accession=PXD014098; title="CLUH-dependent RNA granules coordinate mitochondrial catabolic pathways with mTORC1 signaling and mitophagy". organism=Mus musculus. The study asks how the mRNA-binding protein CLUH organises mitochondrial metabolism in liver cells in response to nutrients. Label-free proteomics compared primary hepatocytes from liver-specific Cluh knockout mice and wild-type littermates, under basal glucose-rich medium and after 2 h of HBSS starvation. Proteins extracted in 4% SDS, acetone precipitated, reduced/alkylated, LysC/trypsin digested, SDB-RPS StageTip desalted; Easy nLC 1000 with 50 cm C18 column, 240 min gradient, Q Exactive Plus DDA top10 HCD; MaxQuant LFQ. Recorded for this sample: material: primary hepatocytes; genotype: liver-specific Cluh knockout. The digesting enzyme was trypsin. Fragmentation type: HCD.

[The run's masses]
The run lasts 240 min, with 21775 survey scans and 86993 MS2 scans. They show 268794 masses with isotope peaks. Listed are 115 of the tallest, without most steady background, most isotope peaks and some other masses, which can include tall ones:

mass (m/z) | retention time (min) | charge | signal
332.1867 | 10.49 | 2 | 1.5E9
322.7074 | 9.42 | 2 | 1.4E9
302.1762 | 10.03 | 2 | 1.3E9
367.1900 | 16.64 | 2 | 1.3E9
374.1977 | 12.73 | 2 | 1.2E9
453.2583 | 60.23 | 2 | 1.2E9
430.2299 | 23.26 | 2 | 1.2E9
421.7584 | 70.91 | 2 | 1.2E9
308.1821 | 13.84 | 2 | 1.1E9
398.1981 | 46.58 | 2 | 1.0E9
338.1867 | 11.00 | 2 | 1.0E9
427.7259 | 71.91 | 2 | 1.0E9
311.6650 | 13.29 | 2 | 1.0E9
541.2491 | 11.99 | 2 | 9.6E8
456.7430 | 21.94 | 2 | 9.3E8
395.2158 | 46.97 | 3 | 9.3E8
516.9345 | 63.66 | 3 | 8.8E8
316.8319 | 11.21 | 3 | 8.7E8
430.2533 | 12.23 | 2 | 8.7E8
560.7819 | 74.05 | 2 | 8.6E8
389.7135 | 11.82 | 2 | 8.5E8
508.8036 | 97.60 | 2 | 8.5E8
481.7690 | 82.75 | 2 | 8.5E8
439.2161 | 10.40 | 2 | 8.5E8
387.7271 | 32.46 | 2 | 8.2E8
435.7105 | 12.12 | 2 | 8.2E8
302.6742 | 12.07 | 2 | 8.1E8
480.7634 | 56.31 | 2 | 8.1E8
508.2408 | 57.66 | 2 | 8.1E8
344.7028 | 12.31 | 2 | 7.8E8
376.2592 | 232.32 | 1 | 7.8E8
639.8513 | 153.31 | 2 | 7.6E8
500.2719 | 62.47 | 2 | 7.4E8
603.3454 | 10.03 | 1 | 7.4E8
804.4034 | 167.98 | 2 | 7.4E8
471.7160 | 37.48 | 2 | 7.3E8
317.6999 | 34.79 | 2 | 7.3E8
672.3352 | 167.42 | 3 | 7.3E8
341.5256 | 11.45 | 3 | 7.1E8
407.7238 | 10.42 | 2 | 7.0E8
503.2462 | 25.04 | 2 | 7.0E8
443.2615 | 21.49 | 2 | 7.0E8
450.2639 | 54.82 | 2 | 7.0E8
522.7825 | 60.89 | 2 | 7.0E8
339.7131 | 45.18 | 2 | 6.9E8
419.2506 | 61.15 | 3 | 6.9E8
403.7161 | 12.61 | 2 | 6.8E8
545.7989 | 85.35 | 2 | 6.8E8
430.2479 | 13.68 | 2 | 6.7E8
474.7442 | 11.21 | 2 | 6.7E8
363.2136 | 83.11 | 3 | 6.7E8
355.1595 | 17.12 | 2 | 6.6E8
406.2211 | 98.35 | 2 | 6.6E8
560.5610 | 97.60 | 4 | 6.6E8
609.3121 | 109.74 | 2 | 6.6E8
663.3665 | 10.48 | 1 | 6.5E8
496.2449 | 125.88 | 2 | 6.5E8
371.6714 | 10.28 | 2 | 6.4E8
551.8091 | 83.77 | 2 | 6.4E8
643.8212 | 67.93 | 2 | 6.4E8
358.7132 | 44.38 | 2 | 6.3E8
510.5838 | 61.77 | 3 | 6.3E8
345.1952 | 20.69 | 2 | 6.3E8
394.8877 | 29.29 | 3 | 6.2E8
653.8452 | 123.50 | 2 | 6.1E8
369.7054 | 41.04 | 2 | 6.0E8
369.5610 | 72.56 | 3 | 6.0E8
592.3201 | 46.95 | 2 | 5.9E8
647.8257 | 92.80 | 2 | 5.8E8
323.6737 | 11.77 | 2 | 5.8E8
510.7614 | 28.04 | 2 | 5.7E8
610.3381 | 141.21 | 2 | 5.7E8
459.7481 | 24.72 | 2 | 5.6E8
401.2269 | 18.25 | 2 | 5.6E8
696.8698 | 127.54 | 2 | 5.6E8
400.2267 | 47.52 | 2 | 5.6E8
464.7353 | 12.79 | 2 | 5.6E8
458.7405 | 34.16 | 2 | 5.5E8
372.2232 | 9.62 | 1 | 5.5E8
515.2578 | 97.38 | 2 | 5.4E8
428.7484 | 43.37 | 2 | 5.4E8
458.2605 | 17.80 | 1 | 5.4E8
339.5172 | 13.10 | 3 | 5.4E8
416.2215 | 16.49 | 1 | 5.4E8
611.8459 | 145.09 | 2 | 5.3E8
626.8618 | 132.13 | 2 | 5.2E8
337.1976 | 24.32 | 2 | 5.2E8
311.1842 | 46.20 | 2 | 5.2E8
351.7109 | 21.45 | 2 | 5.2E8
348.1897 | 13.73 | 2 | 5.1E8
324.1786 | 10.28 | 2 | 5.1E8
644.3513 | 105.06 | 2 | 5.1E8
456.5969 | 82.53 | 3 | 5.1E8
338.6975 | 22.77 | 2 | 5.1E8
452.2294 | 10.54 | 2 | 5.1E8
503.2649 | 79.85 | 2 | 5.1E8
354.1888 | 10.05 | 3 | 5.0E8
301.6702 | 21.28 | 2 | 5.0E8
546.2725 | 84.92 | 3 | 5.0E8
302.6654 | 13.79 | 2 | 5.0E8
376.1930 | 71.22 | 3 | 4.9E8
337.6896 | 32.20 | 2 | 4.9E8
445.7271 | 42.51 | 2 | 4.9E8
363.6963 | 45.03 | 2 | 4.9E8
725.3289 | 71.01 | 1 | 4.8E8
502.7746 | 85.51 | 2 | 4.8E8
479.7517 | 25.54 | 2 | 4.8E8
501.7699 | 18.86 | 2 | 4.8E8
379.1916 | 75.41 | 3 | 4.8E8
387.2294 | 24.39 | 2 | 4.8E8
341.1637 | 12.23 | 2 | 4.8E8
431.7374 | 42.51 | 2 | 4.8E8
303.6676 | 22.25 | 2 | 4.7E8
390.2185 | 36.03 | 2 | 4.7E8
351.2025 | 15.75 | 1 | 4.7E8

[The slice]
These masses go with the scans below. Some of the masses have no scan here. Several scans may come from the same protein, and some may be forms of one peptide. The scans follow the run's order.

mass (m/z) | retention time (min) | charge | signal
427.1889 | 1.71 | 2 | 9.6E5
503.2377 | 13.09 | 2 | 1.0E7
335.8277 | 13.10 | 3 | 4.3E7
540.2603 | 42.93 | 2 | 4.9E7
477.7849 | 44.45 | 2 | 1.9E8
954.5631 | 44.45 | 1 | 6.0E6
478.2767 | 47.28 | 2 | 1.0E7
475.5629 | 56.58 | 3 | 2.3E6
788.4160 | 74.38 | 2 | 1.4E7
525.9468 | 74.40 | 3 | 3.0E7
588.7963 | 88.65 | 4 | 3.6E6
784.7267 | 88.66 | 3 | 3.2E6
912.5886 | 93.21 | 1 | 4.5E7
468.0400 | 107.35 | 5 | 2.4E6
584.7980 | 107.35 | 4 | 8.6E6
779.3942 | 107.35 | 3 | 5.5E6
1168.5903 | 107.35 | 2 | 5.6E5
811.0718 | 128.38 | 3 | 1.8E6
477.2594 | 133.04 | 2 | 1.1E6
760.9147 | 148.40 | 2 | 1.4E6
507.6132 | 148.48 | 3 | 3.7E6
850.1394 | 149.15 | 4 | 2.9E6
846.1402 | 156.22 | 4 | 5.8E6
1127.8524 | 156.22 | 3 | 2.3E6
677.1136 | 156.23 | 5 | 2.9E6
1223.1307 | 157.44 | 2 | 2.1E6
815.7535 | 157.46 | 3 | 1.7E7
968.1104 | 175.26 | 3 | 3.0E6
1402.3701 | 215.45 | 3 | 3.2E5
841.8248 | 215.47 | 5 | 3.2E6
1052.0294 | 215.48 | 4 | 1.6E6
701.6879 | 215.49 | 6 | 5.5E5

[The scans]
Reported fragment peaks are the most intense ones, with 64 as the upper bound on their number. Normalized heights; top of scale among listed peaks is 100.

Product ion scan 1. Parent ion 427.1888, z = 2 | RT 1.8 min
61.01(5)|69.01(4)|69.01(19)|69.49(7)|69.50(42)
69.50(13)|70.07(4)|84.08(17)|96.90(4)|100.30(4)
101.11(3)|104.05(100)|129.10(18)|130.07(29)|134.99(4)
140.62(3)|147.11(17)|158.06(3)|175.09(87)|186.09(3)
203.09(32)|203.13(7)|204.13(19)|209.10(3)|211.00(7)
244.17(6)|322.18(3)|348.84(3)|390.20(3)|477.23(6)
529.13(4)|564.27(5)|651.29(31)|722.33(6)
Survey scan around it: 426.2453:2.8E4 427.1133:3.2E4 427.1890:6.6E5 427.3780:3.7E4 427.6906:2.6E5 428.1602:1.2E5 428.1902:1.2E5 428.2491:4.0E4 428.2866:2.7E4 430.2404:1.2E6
Labelled peaks: imm. K-NH3 84.08; imm. K 101.11; imm. M 104.05; y1-H2O 129.10; y1 147.11; a2 175.09; b2 203.09; y2 204.13; y4 390.20; y5 477.23; y6 564.27; y7 651.29; y8 722.33
Candidate: MASSSGEGK - 0.99

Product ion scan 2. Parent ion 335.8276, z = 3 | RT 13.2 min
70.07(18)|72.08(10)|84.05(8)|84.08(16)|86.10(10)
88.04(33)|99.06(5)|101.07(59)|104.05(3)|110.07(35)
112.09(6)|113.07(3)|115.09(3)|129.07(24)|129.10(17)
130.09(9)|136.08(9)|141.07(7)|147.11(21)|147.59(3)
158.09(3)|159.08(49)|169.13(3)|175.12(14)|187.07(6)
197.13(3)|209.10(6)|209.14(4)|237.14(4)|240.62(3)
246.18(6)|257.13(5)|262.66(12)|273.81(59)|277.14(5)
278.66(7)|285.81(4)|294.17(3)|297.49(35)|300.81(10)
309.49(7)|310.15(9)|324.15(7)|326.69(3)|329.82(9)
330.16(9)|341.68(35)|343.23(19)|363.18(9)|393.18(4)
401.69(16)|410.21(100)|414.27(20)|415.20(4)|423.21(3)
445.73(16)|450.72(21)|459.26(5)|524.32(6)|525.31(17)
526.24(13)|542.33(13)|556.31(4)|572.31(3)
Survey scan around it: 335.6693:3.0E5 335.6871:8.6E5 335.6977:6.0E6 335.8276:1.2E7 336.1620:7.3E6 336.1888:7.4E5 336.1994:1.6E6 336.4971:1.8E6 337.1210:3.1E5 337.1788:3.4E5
Labelled peaks: a1 88.04; imm. M 104.05; imm. H 110.07; imm. R-NH3 112.09; imm. Y 136.08; y1-NH3 158.09; a2 159.08; y1 175.12; b2 187.07; int. AH 209.10; b4²⁺ 240.62; y6³⁺ 273.81; int. HR 294.17; y7³⁺ 297.49; p-H2O³⁺ 329.82; p-NH3³⁺ 330.16; y5²⁺ 341.68; y3 363.18; y6-NH3²⁺ 401.69; y6²⁺ 410.21; y7²⁺ 445.73; y4 526.24
Candidate: DAHRYGMR - 0.99

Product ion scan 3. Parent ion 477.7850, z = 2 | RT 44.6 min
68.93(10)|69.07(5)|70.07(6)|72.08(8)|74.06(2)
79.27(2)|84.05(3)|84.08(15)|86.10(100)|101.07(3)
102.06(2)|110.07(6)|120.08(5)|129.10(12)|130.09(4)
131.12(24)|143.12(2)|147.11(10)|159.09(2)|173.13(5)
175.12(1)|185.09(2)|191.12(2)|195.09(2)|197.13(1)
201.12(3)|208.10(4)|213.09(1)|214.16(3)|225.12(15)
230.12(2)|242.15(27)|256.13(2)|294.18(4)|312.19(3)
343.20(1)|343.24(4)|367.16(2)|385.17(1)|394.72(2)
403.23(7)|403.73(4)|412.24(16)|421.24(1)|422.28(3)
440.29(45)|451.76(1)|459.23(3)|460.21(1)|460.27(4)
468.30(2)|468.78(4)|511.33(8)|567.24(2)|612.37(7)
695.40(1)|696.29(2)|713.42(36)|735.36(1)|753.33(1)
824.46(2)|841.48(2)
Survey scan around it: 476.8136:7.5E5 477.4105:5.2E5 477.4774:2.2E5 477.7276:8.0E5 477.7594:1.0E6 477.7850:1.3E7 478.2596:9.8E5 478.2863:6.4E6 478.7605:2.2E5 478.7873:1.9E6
Labelled peaks: imm. P 70.07; imm. V 72.08; imm. T 74.06; imm. Q-NH3 84.05; imm. K-NH3 84.08; imm. L/I 86.10; imm. Q 101.07; y1-H2O 129.10; y1-NH3 130.09; y1 147.11; int. PV 197.13; a2 214.16; b2-NH3 225.12; int. QT 230.12; b2 242.15; int. PPV 294.18; b3 343.20; y3 343.24; y8-H2O²⁺ 412.24; y8²⁺ 421.24; y4-H2O 422.28; y4 440.29; p-H2O²⁺ 468.78; y5 511.33; y6 612.37; y7-H2O 695.40; y7 713.42; y8-NH3 824.46; y8 841.48
Candidate: IQTTAPPVK - 0.99

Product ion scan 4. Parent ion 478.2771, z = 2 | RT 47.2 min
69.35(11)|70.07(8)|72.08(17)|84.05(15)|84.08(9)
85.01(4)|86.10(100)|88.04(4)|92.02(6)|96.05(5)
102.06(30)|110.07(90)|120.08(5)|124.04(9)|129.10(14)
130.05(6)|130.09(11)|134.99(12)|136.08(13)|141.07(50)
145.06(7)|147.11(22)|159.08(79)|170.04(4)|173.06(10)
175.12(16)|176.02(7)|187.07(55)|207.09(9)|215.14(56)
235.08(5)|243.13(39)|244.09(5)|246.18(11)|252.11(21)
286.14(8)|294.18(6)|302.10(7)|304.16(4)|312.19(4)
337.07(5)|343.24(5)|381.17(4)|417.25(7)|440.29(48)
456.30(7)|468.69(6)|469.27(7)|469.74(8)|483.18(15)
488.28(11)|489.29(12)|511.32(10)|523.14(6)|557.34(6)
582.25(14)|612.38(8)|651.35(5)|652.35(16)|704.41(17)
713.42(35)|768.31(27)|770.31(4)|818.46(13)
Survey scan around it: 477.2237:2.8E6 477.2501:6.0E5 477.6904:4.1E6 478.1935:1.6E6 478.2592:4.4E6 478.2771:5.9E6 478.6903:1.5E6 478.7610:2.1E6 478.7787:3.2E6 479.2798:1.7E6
Relative to scan 3, this peptide measures about 0.98 Da heavier. Recurring here: scan 3's y1, y3, y4, y5, y6 and y7. Shifted by that mass: scan 3's b2 to 243.13.
Labelled peaks: imm. P 70.07; imm. V 72.08; imm. K-NH3 84.08; imm. L/I 86.10; y1-H2O 129.10; y1-NH3 130.09; y1 147.11; a2 215.14; b2 243.13; y2 246.18; int. PPV 294.18; y3 343.24; y4 440.29; p-H2O²⁺ 469.27; y5 511.32; y6 612.38; y7 713.42
Candidate: IQ[Deamidated]TTAPPVK - 0.98

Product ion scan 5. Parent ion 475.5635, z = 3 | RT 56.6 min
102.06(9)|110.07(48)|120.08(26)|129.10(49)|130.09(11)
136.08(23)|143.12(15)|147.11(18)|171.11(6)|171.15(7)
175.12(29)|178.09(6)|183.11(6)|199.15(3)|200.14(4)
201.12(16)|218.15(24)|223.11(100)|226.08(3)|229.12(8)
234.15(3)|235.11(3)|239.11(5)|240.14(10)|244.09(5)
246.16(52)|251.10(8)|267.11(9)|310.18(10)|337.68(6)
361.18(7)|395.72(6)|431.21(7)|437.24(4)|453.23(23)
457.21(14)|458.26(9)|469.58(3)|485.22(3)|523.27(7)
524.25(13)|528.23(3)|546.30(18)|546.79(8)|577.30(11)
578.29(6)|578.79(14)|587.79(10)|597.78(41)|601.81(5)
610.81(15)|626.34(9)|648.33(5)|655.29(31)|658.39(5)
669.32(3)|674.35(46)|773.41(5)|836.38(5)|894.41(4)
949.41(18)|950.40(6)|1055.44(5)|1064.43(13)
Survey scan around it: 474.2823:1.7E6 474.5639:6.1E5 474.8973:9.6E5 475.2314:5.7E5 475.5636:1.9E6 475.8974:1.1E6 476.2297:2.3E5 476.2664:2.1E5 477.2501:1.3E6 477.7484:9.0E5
Labelled peaks: imm. E 102.06; imm. F 120.08; y1-H2O 129.10; y1-NH3 130.09; imm. Y 136.08; y1 147.11; y2-H2O 200.14; y2-NH3 201.12; y2 218.15; a2 223.11; b2 251.10; y6²⁺ 337.68; int. PPFD 457.21; y9²⁺ 523.27; y5 577.30; y10-H2O²⁺ 578.79; y10²⁺ 587.79; y11²⁺ 669.32; y6 674.35
Candidate: SYENQ[Deamidated]KPPFDAK - 0.50 or SYEN[Deamidated]QKPPFDAK - 0.45

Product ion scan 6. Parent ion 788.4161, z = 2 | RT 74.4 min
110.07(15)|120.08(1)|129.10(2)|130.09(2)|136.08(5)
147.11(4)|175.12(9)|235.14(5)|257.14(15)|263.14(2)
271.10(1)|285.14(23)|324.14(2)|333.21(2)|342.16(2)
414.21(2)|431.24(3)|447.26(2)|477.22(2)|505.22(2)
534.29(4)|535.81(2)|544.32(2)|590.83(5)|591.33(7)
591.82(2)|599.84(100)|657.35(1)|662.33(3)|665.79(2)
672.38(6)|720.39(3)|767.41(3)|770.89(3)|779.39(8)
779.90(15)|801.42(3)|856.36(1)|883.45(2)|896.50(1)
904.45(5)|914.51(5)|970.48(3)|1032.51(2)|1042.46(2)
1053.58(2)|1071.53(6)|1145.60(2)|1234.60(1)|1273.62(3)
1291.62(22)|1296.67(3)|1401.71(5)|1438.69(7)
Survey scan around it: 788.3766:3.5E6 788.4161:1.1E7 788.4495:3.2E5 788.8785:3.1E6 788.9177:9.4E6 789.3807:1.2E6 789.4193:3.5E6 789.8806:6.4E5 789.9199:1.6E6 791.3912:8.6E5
Labelled peaks: imm. Y 136.08; y1 175.12; a2 235.14; b2 263.14; y4-NH3 414.21; y4 431.24; y9²⁺ 535.81; y5 544.32; y10-H2O²⁺ 590.83; y10-NH3²⁺ 591.33; y10²⁺ 599.84; y11²⁺ 657.35; b5 662.33; y6 672.38; p-NH3²⁺ 779.90; y7 801.42; y8-H2O 896.50; b7 904.45; y8 914.51; b8 1032.51; y9-NH3 1053.58; b9 1145.60; y11-NH3 1296.67; b12 1401.71
Candidate: YVDQRLEQLGAQR - 0.99
Looks chimeric with: HFGYTSYSVSNSVK/2 at m/z 788.38, with y1 147.11; b2 285.14; y3 333.21; b3 342.16; y4 447.26; b4 505.22; y5 534.29; y7 720.39; b7 856.36; y8 883.45; y9 970.48; b9 1042.46; y10 1071.53; y11 1234.60; y12 1291.62; y13 1438.69

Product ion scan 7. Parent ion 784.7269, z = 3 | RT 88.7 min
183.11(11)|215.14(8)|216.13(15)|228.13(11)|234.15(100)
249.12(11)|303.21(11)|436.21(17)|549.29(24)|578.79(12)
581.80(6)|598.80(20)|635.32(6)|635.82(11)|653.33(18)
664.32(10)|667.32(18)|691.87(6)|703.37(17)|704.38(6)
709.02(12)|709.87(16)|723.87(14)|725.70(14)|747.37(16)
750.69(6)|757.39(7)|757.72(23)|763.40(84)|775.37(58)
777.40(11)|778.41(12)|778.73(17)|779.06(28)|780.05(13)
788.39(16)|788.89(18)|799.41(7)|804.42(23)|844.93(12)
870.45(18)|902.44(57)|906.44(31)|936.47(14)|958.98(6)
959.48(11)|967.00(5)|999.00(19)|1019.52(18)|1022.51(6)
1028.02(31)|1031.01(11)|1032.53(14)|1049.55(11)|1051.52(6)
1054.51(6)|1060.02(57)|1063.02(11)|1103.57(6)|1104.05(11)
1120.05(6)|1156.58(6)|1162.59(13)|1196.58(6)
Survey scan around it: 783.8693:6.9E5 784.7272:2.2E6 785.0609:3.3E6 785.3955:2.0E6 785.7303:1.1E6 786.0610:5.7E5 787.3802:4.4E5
Labelled peaks: y2-H2O 216.13; b2 228.13; y2 234.15; y4 436.21; y5 549.29; y10²⁺ 578.79; b10²⁺ 598.80; y6 664.32; b11²⁺ 667.32; y18³⁺ 709.02; b12²⁺ 723.87; p-CH4SO³⁺ 763.40; y7 777.40; p-H2O³⁺ 778.73; p-NH3³⁺ 779.06; b13²⁺ 788.39; b13²⁺ 13C 788.89; b7 799.41; b14²⁺ 844.93; b15²⁺ 902.44; y8 906.44; b8 936.47; b16²⁺ 958.98; y17-CH4SO²⁺ 967.00; y17²⁺ 999.00; y9 1019.52; b9-NH3 1032.53; b9 1049.55; b18-NH3²⁺ 1051.52; y18-NH3²⁺ 1054.51; b18²⁺ 1060.02; y18²⁺ 1063.02; y19²⁺ 1120.05; y10 1156.58; b10 1196.58
Candidate: LNQGTERHLM[Oxidation]HLELDISDSK - 0.99

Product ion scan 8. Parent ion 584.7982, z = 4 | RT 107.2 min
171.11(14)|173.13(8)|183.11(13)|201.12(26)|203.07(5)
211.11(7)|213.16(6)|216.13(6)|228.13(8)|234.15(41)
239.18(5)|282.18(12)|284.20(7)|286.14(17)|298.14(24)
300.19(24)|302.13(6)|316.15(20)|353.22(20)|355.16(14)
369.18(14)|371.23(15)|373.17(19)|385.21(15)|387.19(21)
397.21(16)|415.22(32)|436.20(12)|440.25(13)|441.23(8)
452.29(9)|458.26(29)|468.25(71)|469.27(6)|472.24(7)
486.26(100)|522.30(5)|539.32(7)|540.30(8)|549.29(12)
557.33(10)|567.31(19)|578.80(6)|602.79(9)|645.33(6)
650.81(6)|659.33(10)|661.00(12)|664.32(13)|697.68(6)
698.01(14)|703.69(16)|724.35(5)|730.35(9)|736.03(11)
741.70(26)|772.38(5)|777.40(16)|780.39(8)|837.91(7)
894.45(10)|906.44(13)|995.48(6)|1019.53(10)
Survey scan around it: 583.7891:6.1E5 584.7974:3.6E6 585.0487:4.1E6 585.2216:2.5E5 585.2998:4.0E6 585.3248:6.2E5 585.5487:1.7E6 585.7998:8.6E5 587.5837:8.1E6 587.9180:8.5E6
Compared with scan 7, this peptide measures about 16.00 Da lighter. The peaks in common include that scan's y2, y4, y5, y6, y7, y8, y9 and y10²⁺. Moved by the same mass, divided by the ion's charge: scan 7's b11²⁺ to 659.33, b13²⁺ to 780.39, b15²⁺ to 894.45, y18³⁺ to 703.69.
Labelled peaks: b2-NH3 211.11; y2-H2O 216.13; b2 228.13; y2 234.15; int. DIS-H2O 298.14; int. DIS 316.15; y4 436.20; y5 549.29; y10²⁺ 578.80; b11-NH3²⁺ 650.81; b11²⁺ 659.33; y17³⁺ 661.00; y6 664.32; y18³⁺ 703.69; y19³⁺ 741.70; y7 777.40; b13²⁺ 780.39; b15²⁺ 894.45; y8 906.44; y9 1019.53
Candidate: LNQGTERHLMHLELDISDSK - 0.99

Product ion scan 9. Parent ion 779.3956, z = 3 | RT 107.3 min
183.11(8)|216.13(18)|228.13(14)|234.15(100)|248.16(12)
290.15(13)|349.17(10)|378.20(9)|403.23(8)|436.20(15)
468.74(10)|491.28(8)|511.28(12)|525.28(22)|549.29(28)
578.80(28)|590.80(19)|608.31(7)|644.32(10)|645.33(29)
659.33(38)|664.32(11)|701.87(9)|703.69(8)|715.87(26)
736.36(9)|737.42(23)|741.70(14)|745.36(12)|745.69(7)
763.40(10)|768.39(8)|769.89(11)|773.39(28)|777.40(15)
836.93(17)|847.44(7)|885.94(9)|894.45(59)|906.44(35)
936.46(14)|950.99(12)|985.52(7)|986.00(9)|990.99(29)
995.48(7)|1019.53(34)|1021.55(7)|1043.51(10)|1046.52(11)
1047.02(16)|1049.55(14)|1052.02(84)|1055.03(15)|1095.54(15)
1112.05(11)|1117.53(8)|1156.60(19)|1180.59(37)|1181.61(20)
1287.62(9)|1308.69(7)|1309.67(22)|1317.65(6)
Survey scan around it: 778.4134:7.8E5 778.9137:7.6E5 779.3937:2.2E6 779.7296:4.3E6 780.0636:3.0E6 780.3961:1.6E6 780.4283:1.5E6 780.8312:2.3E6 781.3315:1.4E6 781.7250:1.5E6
Same neutral mass as scan 8, in a different charge state and at about the same time. The peaks in common include scan 8's y5, y6, y7, y8, y9, y10²⁺, y18³⁺ and y19³⁺.
Labelled peaks: y2-H2O 216.13; b2 228.13; y2 234.15; y3 349.17; y4 436.20; b8²⁺ 468.74; b9²⁺ 525.28; y5 549.29; y10²⁺ 578.80; b10²⁺ 590.80; y11²⁺ 644.32; b11²⁺ 659.33; y6 664.32; y18³⁺ 703.69; b12²⁺ 715.87; y19³⁺ 741.70; p-H2O³⁺ 773.39; y7 777.40; b14²⁺ 836.93; y14²⁺ 847.44; b15-NH3²⁺ 885.94; b15²⁺ 894.45; y8 906.44; b8 936.46; b16²⁺ 950.99; b17-NH3²⁺ 986.00; y17²⁺ 990.99; y9 1019.53; b18-NH3²⁺ 1043.51; y18-NH3²⁺ 1046.52; y18-NH3²⁺ 13C 1047.02; b9 1049.55; b18²⁺ 1052.02; y18²⁺ 1055.03; b19²⁺ 1095.54; y19²⁺ 1112.05; y10 1156.60; b10 1180.59; y11 1287.62; b11 1317.65
Candidate: LNQGTERHLMHLELDISDSK - 0.99

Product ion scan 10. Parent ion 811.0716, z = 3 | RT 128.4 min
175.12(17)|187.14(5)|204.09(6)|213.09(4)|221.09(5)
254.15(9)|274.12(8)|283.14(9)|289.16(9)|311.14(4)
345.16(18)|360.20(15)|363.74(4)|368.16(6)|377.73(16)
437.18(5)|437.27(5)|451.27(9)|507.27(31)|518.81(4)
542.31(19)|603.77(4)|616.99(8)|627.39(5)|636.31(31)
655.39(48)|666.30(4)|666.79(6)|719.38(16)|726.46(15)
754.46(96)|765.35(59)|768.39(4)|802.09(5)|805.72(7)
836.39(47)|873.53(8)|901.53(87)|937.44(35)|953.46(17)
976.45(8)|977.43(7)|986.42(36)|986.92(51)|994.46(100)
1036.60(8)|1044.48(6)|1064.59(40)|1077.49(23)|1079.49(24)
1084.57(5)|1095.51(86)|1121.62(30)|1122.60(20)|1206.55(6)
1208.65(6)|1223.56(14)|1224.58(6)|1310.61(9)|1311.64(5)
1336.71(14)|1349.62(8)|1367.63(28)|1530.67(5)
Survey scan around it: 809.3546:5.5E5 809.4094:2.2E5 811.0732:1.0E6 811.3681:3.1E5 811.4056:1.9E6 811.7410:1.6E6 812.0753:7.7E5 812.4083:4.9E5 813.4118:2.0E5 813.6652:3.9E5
Labelled peaks: y1 175.12; int. YG 221.09; int. FY-CO 283.14; y2 289.16; int. FY 311.14; y3 360.20; int. FYG 368.16; b7²⁺ 377.73; b8²⁺ 451.27; y4 507.27; b5 542.31; y11-NH3²⁺ 603.77; y5 636.31; b6 655.39; b13²⁺ 719.38; a7 726.46; b7 754.46; y6 765.35; y7 836.39; a8 873.53; b8 901.53; y8 937.44; y9-H2O 976.45; y9-NH3 977.43; y9 994.46; a9 1036.60; b9 1064.59; y10-H2O 1077.49; y10 1095.51; b10 1121.62; y11-NH3 1206.55; b11 1208.65; y11 1223.56; y12 1310.61; b12 1336.71; y13-H2O 1349.62; y13 1367.63
Candidate: TGRNIIVFYGSQTGTAEEFANR - 0.99

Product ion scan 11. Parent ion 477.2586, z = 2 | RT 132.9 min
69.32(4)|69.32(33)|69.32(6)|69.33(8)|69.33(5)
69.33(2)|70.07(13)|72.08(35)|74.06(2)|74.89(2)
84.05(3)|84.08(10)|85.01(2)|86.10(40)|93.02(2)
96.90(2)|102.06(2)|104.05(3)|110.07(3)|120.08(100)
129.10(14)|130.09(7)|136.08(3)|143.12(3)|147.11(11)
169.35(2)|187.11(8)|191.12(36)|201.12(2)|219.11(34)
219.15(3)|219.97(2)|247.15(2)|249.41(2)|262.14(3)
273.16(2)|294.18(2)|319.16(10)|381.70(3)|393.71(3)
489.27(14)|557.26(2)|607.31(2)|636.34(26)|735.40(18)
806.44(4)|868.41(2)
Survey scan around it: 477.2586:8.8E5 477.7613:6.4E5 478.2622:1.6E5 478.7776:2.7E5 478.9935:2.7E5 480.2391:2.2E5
Labelled peaks: imm. V 72.08; imm. K-NH3 84.08; imm. L/I 86.10; imm. F 120.08; y1-H2O 129.10; y1-NH3 130.09; y1 147.11; a2 191.12; b2 219.11; int. VF-CO 219.15; int. VF 247.15; y2 262.14; y3 319.16; y5 489.27; y6 636.34; y7 735.40; y8 806.44
Candidate: FAVFGLGN[Deamidated]K - 0.99

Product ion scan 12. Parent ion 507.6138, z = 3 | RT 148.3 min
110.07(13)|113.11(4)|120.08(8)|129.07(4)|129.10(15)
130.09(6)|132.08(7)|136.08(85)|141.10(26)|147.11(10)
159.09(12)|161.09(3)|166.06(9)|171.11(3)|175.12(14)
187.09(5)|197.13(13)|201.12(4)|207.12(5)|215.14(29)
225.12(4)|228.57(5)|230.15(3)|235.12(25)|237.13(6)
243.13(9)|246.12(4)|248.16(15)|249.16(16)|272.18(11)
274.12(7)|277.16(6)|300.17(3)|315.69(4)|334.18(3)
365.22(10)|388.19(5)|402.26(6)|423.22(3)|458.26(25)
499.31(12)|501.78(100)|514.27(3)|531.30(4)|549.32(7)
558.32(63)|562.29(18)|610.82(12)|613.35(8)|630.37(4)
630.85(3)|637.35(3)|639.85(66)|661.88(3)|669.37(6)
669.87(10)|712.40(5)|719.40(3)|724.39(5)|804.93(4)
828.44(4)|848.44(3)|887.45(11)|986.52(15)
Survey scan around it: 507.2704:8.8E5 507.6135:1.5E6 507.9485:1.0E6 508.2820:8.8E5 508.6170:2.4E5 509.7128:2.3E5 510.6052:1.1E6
Labelled peaks: imm. Y 136.08; imm. W 159.09; y1 175.12; int. LS 201.12; a2 215.14; b2-H2O 225.12; b2 243.13; int. SW-CO 246.12; int. LY-CO 249.16; int. SW 274.12; int. LY 277.16; y5²⁺ 315.69; y6²⁺ 365.22; b3-H2O 388.19; y3 402.26; y7²⁺ 458.26; y8²⁺ 501.78; y4-NH3 514.27; y4 531.30; y9-H2O²⁺ 549.32; y9²⁺ 558.32; y5-NH3 613.35; y5 630.37; y10-H2O²⁺ 630.85; y10²⁺ 639.85
Candidate: ELYLSWVVEARR - 0.99

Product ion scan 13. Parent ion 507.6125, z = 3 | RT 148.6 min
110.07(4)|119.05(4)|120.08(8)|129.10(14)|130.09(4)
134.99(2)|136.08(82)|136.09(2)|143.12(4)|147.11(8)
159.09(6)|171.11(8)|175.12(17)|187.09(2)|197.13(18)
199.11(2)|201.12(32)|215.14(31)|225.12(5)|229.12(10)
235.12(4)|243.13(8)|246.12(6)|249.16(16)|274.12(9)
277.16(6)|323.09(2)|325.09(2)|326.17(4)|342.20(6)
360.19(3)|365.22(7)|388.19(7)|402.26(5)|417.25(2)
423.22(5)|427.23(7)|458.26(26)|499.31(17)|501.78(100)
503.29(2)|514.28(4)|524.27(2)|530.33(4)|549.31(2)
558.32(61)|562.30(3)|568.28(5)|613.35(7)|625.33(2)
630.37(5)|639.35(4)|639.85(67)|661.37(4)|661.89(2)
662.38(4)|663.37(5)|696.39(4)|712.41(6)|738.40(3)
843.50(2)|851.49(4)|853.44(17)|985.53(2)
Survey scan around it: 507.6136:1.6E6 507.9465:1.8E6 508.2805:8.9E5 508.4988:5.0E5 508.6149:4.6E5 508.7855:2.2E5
The same precursor as scan 12 and at about the same time. Recurring here: scan 12's y1, y3, y5, y6²⁺, y7²⁺, y8²⁺, y9²⁺ and y10²⁺.
Labelled peaks: imm. Y 136.08; imm. W 159.09; y1 175.12; int. LS 201.12; a2 215.14; b2-H2O 225.12; int. VE 229.12; b2 243.13; int. SW-CO 246.12; int. LY-CO 249.16; int. SW 274.12; int. LY 277.16; y6²⁺ 365.22; b3-H2O 388.19; y3 402.26; y7²⁺ 458.26; y8²⁺ 501.78; y4-NH3 514.28; y9-H2O²⁺ 549.31; y9²⁺ 558.32; y5-NH3 613.35; y5 630.37; y10²⁺ 639.85; y11²⁺ 696.39; y6-NH3 712.41; y8-NH3 985.53
Candidate: ELYLSWVVEARR - 0.99

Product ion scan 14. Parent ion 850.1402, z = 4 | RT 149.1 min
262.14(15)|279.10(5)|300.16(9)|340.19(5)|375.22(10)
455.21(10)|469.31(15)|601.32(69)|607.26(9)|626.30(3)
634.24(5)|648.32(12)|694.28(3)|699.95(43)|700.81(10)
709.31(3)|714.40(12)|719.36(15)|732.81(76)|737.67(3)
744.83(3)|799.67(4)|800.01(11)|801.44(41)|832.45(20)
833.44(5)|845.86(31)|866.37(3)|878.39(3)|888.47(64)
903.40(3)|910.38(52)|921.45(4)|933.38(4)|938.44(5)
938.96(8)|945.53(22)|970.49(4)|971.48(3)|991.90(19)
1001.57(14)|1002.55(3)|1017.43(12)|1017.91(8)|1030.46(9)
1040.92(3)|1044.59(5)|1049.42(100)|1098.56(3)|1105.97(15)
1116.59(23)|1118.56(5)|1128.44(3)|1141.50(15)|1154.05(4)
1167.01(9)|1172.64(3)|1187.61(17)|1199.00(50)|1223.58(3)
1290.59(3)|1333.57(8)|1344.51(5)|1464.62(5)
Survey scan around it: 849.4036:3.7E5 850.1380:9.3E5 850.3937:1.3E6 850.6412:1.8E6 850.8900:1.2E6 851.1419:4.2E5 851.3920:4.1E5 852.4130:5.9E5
Labelled peaks: y2 262.14; int. YD 279.10; int. DLA 300.16; int. LPE 340.19; y3 375.22; int. PEID 455.21; y5 601.32; b16³⁺ 607.26; int. PEEYD 634.24; b18³⁺ 699.95; y6 714.40; b13²⁺ 732.81; b21³⁺ 799.67; b21³⁺ 13C 800.01; y7 801.44; b15²⁺ 845.86; b23³⁺ 866.37; y8 888.47; b16²⁺ 910.38; b17²⁺ 991.90; b18-NH3²⁺ 1040.92; b18²⁺ 1049.42; y10-H2O 1098.56; b19²⁺ 1105.97; y10 1116.59; b20²⁺ 1141.50; y11 1187.61; b21²⁺ 1199.00; b24-H2O²⁺ 1333.57; b13 1464.62
Candidate: DAHRYGMRGM[Oxidation]SADPEEYDLADLSSLPEIDK - 0.50 or DAHRYGM[Oxidation]RGMSADPEEYDLADLSSLPEIDK - 0.40

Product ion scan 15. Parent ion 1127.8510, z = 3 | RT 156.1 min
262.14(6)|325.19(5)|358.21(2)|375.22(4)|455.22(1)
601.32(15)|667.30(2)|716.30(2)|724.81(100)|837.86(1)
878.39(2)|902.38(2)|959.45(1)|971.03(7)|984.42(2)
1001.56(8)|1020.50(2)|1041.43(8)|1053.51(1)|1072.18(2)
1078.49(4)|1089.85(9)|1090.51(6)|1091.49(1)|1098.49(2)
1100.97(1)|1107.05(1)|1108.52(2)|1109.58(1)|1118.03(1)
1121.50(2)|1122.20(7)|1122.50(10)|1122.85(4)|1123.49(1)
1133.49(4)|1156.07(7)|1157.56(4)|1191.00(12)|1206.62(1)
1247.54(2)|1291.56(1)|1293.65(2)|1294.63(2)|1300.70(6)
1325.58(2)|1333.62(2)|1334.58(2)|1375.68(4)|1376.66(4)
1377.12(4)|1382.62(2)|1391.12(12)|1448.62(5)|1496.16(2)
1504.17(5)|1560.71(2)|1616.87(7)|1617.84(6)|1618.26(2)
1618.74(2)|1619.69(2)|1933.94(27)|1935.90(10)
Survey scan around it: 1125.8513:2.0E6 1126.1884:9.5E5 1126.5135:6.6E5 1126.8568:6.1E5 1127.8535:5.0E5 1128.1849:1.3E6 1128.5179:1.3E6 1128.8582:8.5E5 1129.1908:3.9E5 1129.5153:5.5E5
Labelled peaks: y2 262.14; y3 375.22; int. PEID 455.22; y5 601.32; b12²⁺ 667.30; b13-NH3²⁺ 716.30; b13²⁺ 724.81; b15²⁺ 837.86; b16²⁺ 902.38; y9 1001.56; b18²⁺ 1041.43; b20²⁺ 1133.49; b21²⁺ 1191.00; b22²⁺ 1247.54; y12 1300.70; b24-H2O²⁺ 1325.58; b24²⁺ 1334.58; b25-NH3²⁺ 1382.62; b25²⁺ 1391.12; b13 1448.62; b27²⁺ 1504.17; b28²⁺ 1560.71; y17 1933.94
Candidate: DAHRYGMRGMSADPEEYDLADLSSLPEIDK - 0.90

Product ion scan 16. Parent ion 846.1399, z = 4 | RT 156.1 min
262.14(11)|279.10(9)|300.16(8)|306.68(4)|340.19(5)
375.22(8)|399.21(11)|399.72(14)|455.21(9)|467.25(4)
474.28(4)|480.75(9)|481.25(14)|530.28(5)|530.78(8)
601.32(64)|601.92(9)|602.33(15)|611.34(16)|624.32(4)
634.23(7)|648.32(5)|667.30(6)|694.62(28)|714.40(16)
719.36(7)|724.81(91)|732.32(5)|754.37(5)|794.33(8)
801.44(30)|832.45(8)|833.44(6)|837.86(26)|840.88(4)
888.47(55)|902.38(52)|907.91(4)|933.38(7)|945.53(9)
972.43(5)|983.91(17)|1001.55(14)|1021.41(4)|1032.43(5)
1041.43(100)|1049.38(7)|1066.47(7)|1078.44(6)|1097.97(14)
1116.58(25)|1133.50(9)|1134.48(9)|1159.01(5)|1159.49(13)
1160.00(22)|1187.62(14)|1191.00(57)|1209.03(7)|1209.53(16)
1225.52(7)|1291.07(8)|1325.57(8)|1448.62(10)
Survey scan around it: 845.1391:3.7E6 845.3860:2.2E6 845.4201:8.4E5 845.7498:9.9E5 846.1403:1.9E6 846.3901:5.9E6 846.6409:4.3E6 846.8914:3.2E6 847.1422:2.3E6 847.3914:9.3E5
The same neutral mass as scan 15, in a different charge state and at about the same time. Recurring here: scan 15's b16²⁺, b18²⁺, b20²⁺, b21²⁺, y2, y3, y5 and y9.
Labelled peaks: y2 262.14; int. YD 279.10; int. DLA 300.16; int. LPE 340.19; y3 375.22; int. PEID 455.21; y5 601.32; b16³⁺ 601.92; int. PEEYD 634.23; b12²⁺ 667.30; b18³⁺ 694.62; y6 714.40; b13²⁺ 724.81; b19³⁺ 732.32; b21³⁺ 794.33; y7 801.44; b15²⁺ 837.86; y8 888.47; b16²⁺ 902.38; b17²⁺ 983.91; y9 1001.55; b18²⁺ 1041.43; b19²⁺ 1097.97; y10 1116.58; b20²⁺ 1133.50; y11 1187.62; b21²⁺ 1191.00; b23²⁺ 1291.07; b24-H2O²⁺ 1325.57; b13 1448.62
Candidate: DAHRYGMRGMSADPEEYDLADLSSLPEIDK - 0.99

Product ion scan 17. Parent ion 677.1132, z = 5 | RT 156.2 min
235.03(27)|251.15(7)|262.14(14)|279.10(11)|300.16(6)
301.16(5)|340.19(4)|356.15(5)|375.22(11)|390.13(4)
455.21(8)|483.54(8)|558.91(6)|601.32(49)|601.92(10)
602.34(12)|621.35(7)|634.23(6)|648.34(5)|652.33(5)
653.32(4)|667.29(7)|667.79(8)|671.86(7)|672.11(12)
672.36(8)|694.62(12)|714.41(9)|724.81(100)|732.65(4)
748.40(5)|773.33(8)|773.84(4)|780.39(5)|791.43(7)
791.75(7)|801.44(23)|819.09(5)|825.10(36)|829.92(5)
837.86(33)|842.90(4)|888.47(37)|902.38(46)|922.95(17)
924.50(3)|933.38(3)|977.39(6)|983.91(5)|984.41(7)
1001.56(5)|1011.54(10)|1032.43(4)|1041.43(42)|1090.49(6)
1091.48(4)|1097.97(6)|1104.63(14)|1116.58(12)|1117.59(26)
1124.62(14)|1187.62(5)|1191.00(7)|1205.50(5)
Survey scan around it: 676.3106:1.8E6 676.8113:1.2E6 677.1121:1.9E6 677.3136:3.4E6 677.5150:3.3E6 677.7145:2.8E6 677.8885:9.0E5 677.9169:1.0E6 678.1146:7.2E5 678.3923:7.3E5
The same neutral mass as scan 16, in a different charge state and at about the same time. Shared peaks include that scan's y3, y5, y6, y7, y8, y9, y10 and y11.
Labelled peaks: y2 262.14; int. YD 279.10; int. DLA 300.16; y5²⁺ 301.16; int. LPE 340.19; int. PEE 356.15; y3 375.22; int. PEID 455.21; b13³⁺ 483.54; b15³⁺ 558.91; y5 601.32; b16³⁺ 601.92; int. PEEYD 634.23; b12²⁺ 667.29; b12²⁺ 13C 667.79; b18³⁺ 694.62; y6 714.41; b13²⁺ 724.81; y7 801.44; b15²⁺ 837.86; y8 888.47; b16²⁺ 902.38; b17²⁺ 983.91; b17²⁺ 13C 984.41; y9 1001.56; b18-H2O²⁺ 1032.43; b18²⁺ 1041.43; b19²⁺ 1097.97; y10 1116.58; y11 1187.62; b21²⁺ 1191.00
Candidate: DAHRYGMRGMSADPEEYDLADLSSLPEIDK - 0.99

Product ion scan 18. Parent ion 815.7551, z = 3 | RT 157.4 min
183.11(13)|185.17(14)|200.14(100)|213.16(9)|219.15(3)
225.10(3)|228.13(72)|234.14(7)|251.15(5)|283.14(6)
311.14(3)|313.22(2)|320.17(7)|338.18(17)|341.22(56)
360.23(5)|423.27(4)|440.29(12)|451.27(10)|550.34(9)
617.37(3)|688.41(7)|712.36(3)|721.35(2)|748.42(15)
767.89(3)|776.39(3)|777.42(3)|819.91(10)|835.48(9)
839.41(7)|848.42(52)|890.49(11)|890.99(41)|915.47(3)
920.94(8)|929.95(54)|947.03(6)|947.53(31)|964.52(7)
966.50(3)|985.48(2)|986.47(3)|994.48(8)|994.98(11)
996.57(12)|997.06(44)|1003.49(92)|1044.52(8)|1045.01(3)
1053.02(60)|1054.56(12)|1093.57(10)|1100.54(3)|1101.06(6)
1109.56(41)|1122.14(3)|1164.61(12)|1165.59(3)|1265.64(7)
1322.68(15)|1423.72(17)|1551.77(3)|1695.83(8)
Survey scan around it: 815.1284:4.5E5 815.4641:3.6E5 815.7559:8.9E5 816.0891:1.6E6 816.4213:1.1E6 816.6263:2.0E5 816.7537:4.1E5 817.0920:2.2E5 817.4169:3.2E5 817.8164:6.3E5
Labelled peaks: int. IV-CO 185.17; a2 200.14; int. IV 213.16; b2 228.13; y2 234.14; int. FY-CO 283.14; int. FY 311.14; a3 313.22; b3 341.22; int. IVF 360.23; b4 440.29; y5 617.37; y6 688.41; y13²⁺ 712.36; y14²⁺ 776.39; y15²⁺ 819.91; y7 835.48; y16-H2O²⁺ 839.41; y16²⁺ 848.42; y17-H2O²⁺ 920.94; y17²⁺ 929.95; y8 964.52; y18-H2O²⁺ 994.48; y18-NH3²⁺ 994.98; y18²⁺ 1003.49; y19-NH3²⁺ 1044.52; y19²⁺ 1053.02; y9 1093.57; y20-NH3²⁺ 1101.06; y20²⁺ 1109.56; y10 1164.61; y11 1265.64; y12 1322.68; y13 1423.72; y14 1551.77; y16 1695.83
Candidate: NIIVFYGSQTGTAEEFANRLSK - 0.99

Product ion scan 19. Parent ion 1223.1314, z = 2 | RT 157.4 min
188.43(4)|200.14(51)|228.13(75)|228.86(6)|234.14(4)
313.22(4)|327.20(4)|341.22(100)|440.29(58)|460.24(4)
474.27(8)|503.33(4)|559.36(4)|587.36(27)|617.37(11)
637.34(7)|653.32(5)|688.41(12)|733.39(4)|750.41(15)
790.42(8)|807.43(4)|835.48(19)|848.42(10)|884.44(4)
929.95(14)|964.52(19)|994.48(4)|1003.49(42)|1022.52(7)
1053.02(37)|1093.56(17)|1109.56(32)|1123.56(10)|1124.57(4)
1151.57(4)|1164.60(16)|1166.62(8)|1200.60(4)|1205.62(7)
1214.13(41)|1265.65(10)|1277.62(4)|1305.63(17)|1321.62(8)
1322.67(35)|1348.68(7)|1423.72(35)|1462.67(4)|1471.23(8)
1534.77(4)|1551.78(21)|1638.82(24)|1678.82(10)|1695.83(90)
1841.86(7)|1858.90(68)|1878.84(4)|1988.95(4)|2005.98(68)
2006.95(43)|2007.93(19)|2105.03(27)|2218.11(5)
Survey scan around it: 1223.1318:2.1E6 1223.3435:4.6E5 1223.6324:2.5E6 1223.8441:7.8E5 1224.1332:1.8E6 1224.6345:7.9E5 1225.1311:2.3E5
The same neutral mass as scan 18, in a different charge state and at about the same time. The peaks in common include that scan's y13, y14, y16, y16²⁺, y17²⁺, y18²⁺, y19²⁺ and y20²⁺.
Labelled peaks: a2 200.14; b2 228.13; y2 234.14; a3 313.22; b3 341.22; b4 440.29; y4 503.33; a5 559.36; b5 587.36; y5 617.37; y12-NH3²⁺ 653.32; y6 688.41; b6-NH3 733.39; b6 750.41; b7-NH3 790.42; b7 807.43; y7 835.48; y16²⁺ 848.42; y17²⁺ 929.95; y8 964.52; y18-H2O²⁺ 994.48; y18²⁺ 1003.49; y19²⁺ 1053.02; y9 1093.56; y20²⁺ 1109.56; y10 1164.60; p-H2O²⁺ 1214.13; y11 1265.65; y12-NH3 1305.63; y12 1322.67; y13 1423.72; y14-NH3 1534.77; y14 1551.78; y15 1638.82; y16-NH3 1678.82; y16 1695.83; y17-NH3 1841.86; y17 1858.90; y18-NH3 1988.95; y18 2005.98; y19 2105.03; y20 2218.11
Candidate: NIIVFYGSQTGTAEEFANRLSK - 0.99

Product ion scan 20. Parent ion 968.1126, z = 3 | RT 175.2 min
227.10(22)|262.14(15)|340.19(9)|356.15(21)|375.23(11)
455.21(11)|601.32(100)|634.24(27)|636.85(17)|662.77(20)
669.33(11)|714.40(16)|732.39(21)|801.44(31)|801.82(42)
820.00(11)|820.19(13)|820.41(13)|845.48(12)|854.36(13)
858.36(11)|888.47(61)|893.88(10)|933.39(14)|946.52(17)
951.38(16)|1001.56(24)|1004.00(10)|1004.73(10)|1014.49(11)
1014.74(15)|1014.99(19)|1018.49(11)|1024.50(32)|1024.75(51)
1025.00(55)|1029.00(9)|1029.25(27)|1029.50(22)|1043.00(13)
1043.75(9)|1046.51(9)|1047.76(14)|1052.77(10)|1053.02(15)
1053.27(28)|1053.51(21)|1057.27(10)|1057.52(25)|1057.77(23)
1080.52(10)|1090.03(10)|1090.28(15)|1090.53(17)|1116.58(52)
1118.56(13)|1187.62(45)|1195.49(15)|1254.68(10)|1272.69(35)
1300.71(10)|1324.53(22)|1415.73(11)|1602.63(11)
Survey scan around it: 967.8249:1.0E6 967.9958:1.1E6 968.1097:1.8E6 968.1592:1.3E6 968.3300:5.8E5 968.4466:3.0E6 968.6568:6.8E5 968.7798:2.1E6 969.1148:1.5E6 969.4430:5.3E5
Compared with scan 17, the neutral mass is about 479.21 Da lighter. The peaks in common include that scan's y3, y5, y6, y7, y8, y9, y10 and y11. Moved by the same mass, divided by the ion's charge: that scan's b16²⁺ to 662.77 (b12²⁺ here), b18²⁺ to 801.82 (b14²⁺ here), b19²⁺ to 858.36 (b15²⁺ here).
Labelled peaks: int. PE 227.10; y2 262.14; int. LPE 340.19; int. PEE 356.15; y3 375.23; int. PEID 455.21; y5 601.32; int. PEEYD 634.24; b12²⁺ 662.77; y6 714.40; y7 801.44; b14²⁺ 801.82; b8 854.36; b15²⁺ 858.36; y8 888.47; b16²⁺ 893.88; y9 1001.56; y10 1116.58; y11 1187.62; b11 1195.49; y12 1300.71; b12 1324.53; y13 1415.73; b14 1602.63
Candidate: YGMRGMSADPEEYDLADLSSLPEIDK - 0.99

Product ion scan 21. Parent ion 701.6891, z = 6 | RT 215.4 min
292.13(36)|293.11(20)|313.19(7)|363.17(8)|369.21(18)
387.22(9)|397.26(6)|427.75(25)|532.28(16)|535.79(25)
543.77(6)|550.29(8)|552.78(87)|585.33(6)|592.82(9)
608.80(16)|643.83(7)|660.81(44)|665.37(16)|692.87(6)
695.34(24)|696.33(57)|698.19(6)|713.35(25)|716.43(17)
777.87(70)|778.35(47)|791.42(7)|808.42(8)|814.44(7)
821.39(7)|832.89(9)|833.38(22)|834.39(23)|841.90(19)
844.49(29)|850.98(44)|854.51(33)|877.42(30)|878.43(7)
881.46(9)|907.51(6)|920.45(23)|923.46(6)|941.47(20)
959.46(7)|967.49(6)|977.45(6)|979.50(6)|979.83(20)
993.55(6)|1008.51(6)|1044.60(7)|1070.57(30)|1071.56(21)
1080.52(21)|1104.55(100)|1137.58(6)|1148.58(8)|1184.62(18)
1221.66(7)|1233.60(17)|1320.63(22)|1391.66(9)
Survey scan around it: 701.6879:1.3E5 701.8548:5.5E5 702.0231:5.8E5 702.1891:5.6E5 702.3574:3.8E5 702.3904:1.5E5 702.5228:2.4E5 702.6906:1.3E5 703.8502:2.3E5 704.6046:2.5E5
Labelled peaks: int. QY 292.13; int. YE 293.11; int. LAQ 313.19; int. AQY 363.17; b4-H2O 369.21; b4 387.22; y3 397.26; b5-H2O 532.28; y9-H2O²⁺ 543.77; b5 550.29; y9²⁺ 552.78; y11²⁺ 660.81; int. PPRTNV 665.37; b6-H2O 695.34; y12²⁺ 696.33; b6 713.35; y13²⁺ 777.87; y6 791.42; b7-H2O 808.42; y14-H2O²⁺ 832.89; y14-NH3²⁺ 833.38; y14²⁺ 841.90; y15²⁺ 877.42; y7 920.45; b8-H2O 923.46; b8 941.47; b17²⁺ 967.49; y25³⁺ 979.50; y25³⁺ 13C 979.83; y9 1104.55; b10-H2O 1137.58; y10 1233.60; y11 1320.63; y12 1391.66
Candidate: TALTYYLDITNPPRTNVLYELAQYASEPSEQEHLHK - 0.90

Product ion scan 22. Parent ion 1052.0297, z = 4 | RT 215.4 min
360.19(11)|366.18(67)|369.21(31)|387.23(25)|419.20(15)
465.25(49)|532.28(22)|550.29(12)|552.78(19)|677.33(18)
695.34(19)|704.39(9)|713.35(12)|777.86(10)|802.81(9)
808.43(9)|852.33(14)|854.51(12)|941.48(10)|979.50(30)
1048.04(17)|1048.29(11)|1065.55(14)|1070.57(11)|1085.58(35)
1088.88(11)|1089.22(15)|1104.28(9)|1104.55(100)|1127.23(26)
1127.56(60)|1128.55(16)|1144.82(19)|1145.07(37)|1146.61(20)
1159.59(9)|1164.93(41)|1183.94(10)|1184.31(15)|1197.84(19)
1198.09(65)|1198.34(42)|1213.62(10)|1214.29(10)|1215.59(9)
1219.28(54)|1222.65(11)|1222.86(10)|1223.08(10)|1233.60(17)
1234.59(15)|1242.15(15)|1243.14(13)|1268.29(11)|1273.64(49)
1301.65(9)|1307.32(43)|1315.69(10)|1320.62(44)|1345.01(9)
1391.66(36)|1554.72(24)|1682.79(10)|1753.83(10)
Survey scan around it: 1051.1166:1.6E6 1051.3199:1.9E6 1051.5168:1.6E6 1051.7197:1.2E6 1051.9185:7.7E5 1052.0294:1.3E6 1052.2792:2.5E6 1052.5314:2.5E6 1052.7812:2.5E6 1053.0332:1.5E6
Same neutral mass as scan 21, at another charge and at about the same time. Recurring here: that scan's b8, y9, y9²⁺, y10, y11, y12, y13²⁺ and y25³⁺.
Labelled peaks: b4-H2O 369.21; b4 387.23; b5-H2O 532.28; b5 550.29; y9²⁺ 552.78; b6-H2O 695.34; b6 713.35; y13²⁺ 777.86; b7-H2O 808.43; b8 941.48; y25³⁺ 979.50; y28³⁺ 1088.88; y9 1104.55; y29³⁺ 1127.23; y19-H2O²⁺ 1127.56; y30³⁺ 1164.93; y10-H2O 1215.59; y31³⁺ 1219.28; y10 1233.60; y21-NH3²⁺ 1234.59; y32³⁺ 1273.64; y33³⁺ 1307.32; y11 1320.62; y34³⁺ 1345.01; y12 1391.66; y13 1554.72; y14 1682.79; y15 1753.83
Candidate: TALTYYLDITNPPRTNVLYELAQYASEPSEQEHLHK - 0.90

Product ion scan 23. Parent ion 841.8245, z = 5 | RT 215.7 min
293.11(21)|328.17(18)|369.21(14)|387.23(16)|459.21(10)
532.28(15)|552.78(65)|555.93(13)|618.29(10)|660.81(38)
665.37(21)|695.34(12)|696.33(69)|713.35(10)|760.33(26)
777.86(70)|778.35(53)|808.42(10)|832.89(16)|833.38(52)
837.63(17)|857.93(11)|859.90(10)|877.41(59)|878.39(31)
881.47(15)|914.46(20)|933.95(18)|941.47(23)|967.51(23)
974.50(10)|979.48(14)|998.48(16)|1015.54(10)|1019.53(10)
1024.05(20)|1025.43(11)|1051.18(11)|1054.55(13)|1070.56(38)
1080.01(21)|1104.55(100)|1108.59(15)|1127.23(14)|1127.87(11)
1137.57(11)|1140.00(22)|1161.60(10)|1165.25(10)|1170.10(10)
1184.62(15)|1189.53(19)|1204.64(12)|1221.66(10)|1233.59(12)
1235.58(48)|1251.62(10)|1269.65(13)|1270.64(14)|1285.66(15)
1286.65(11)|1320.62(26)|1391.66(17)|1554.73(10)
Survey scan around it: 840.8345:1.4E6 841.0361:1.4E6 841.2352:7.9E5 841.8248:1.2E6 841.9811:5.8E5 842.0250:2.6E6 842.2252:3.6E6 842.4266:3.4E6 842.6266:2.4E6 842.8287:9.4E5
The same neutral mass as scan 22, in a different charge state and at about the same time. The peaks in common include scan 22's y9²⁺, y10, y11, y12, y13, y13²⁺, y25³⁺ and y29³⁺.
Labelled peaks: int. YE 293.11; b4-H2O 369.21; b4 387.23; b5-H2O 532.28; y9²⁺ 552.78; y11²⁺ 660.81; int. PPRTNV 665.37; b6-H2O 695.34; y12²⁺ 696.33; b6 713.35; y13²⁺ 777.86; b7-H2O 808.42; y14-H2O²⁺ 832.89; y14-NH3²⁺ 833.38; y15²⁺ 877.41; y16²⁺ 933.95; b8 941.47; b17²⁺ 967.51; y25³⁺ 979.48; y17²⁺ 998.48; b18-NH3²⁺ 1015.54; b18²⁺ 1024.05; y27³⁺ 1051.18; b9 1054.55; y18²⁺ 1080.01; y9 1104.55; y29³⁺ 1127.23; b10-H2O 1137.57; b20-NH3²⁺ 1161.60; b20²⁺ 1170.10; y10 1233.59; b11-H2O 1251.62; b11 1269.65; b11 13C 1270.64; y11 1320.62; y12 1391.66; y13 1554.73
Candidate: TALTYYLDITNPPRTNVLYELAQYASEPSEQEHLHK - 0.90

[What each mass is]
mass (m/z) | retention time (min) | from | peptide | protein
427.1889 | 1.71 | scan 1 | MASSSGEGK | Por
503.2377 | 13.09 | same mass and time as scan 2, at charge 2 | DAHRYGMR | Por
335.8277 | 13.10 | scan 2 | DAHRYGMR | Por
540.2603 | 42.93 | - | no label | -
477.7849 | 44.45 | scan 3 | IQTTAPPVK | Por
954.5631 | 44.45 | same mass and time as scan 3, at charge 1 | IQTTAPPVK | Por
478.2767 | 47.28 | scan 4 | IQ[Deamidated]TTAPPVK | Por
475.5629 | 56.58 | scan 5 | SYENQ[Deamidated]KPPFDAK (site uncertain) | Por
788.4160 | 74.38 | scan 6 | YVDQRLEQLGAQR | Por
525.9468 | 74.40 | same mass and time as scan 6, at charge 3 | YVDQRLEQLGAQR | Por
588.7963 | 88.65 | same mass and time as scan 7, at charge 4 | LNQGTERHLM[Oxidation]HLELDISDSK | Por
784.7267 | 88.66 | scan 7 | LNQGTERHLM[Oxidation]HLELDISDSK | Por
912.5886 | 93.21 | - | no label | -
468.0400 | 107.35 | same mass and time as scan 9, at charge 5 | LNQGTERHLMHLELDISDSK | Por
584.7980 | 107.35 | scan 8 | LNQGTERHLMHLELDISDSK | Por
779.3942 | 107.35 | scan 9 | LNQGTERHLMHLELDISDSK | Por
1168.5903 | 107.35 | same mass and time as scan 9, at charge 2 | LNQGTERHLMHLELDISDSK | Por
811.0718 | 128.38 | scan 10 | TGRNIIVFYGSQTGTAEEFANR | Por
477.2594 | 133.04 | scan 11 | FAVFGLGN[Deamidated]K | Por
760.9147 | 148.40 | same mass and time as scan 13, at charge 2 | ELYLSWVVEARR | Por
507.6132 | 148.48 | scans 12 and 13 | ELYLSWVVEARR | Por
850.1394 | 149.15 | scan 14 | DAHRYGMRGM[Oxidation]SADPEEYDLADLSSLPEIDK (site uncertain) | Por
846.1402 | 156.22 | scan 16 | DAHRYGMRGMSADPEEYDLADLSSLPEIDK | Por
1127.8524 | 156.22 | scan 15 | DAHRYGMRGMSADPEEYDLADLSSLPEIDK | Por
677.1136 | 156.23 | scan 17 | DAHRYGMRGMSADPEEYDLADLSSLPEIDK | Por
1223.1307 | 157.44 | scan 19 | NIIVFYGSQTGTAEEFANRLSK | Por
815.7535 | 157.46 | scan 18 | NIIVFYGSQTGTAEEFANRLSK | Por
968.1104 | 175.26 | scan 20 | YGMRGMSADPEEYDLADLSSLPEIDK | Por
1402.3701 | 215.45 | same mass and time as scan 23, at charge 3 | TALTYYLDITNPPRTNVLYELAQYASEPSEQEHLHK | Por
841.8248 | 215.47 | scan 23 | TALTYYLDITNPPRTNVLYELAQYASEPSEQEHLHK | Por
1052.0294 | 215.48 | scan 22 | TALTYYLDITNPPRTNVLYELAQYASEPSEQEHLHK | Por
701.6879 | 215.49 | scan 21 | TALTYYLDITNPPRTNVLYELAQYASEPSEQEHLHK | Por

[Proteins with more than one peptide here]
- Scans 1, 2, 3, 4, 5, 6, 7, 8, 9, 10, 11, 12, 13, 14, 15, 16, 17, 18, 19, 20, 21, 22 and 23: 13 peptides of NADPH--cytochrome P450 reductase (Por, P37040). These scans cover residues 57-65, 76-130, 168-176, 187-199, 268-279, 292-311 and 369-425 of its 678 residues.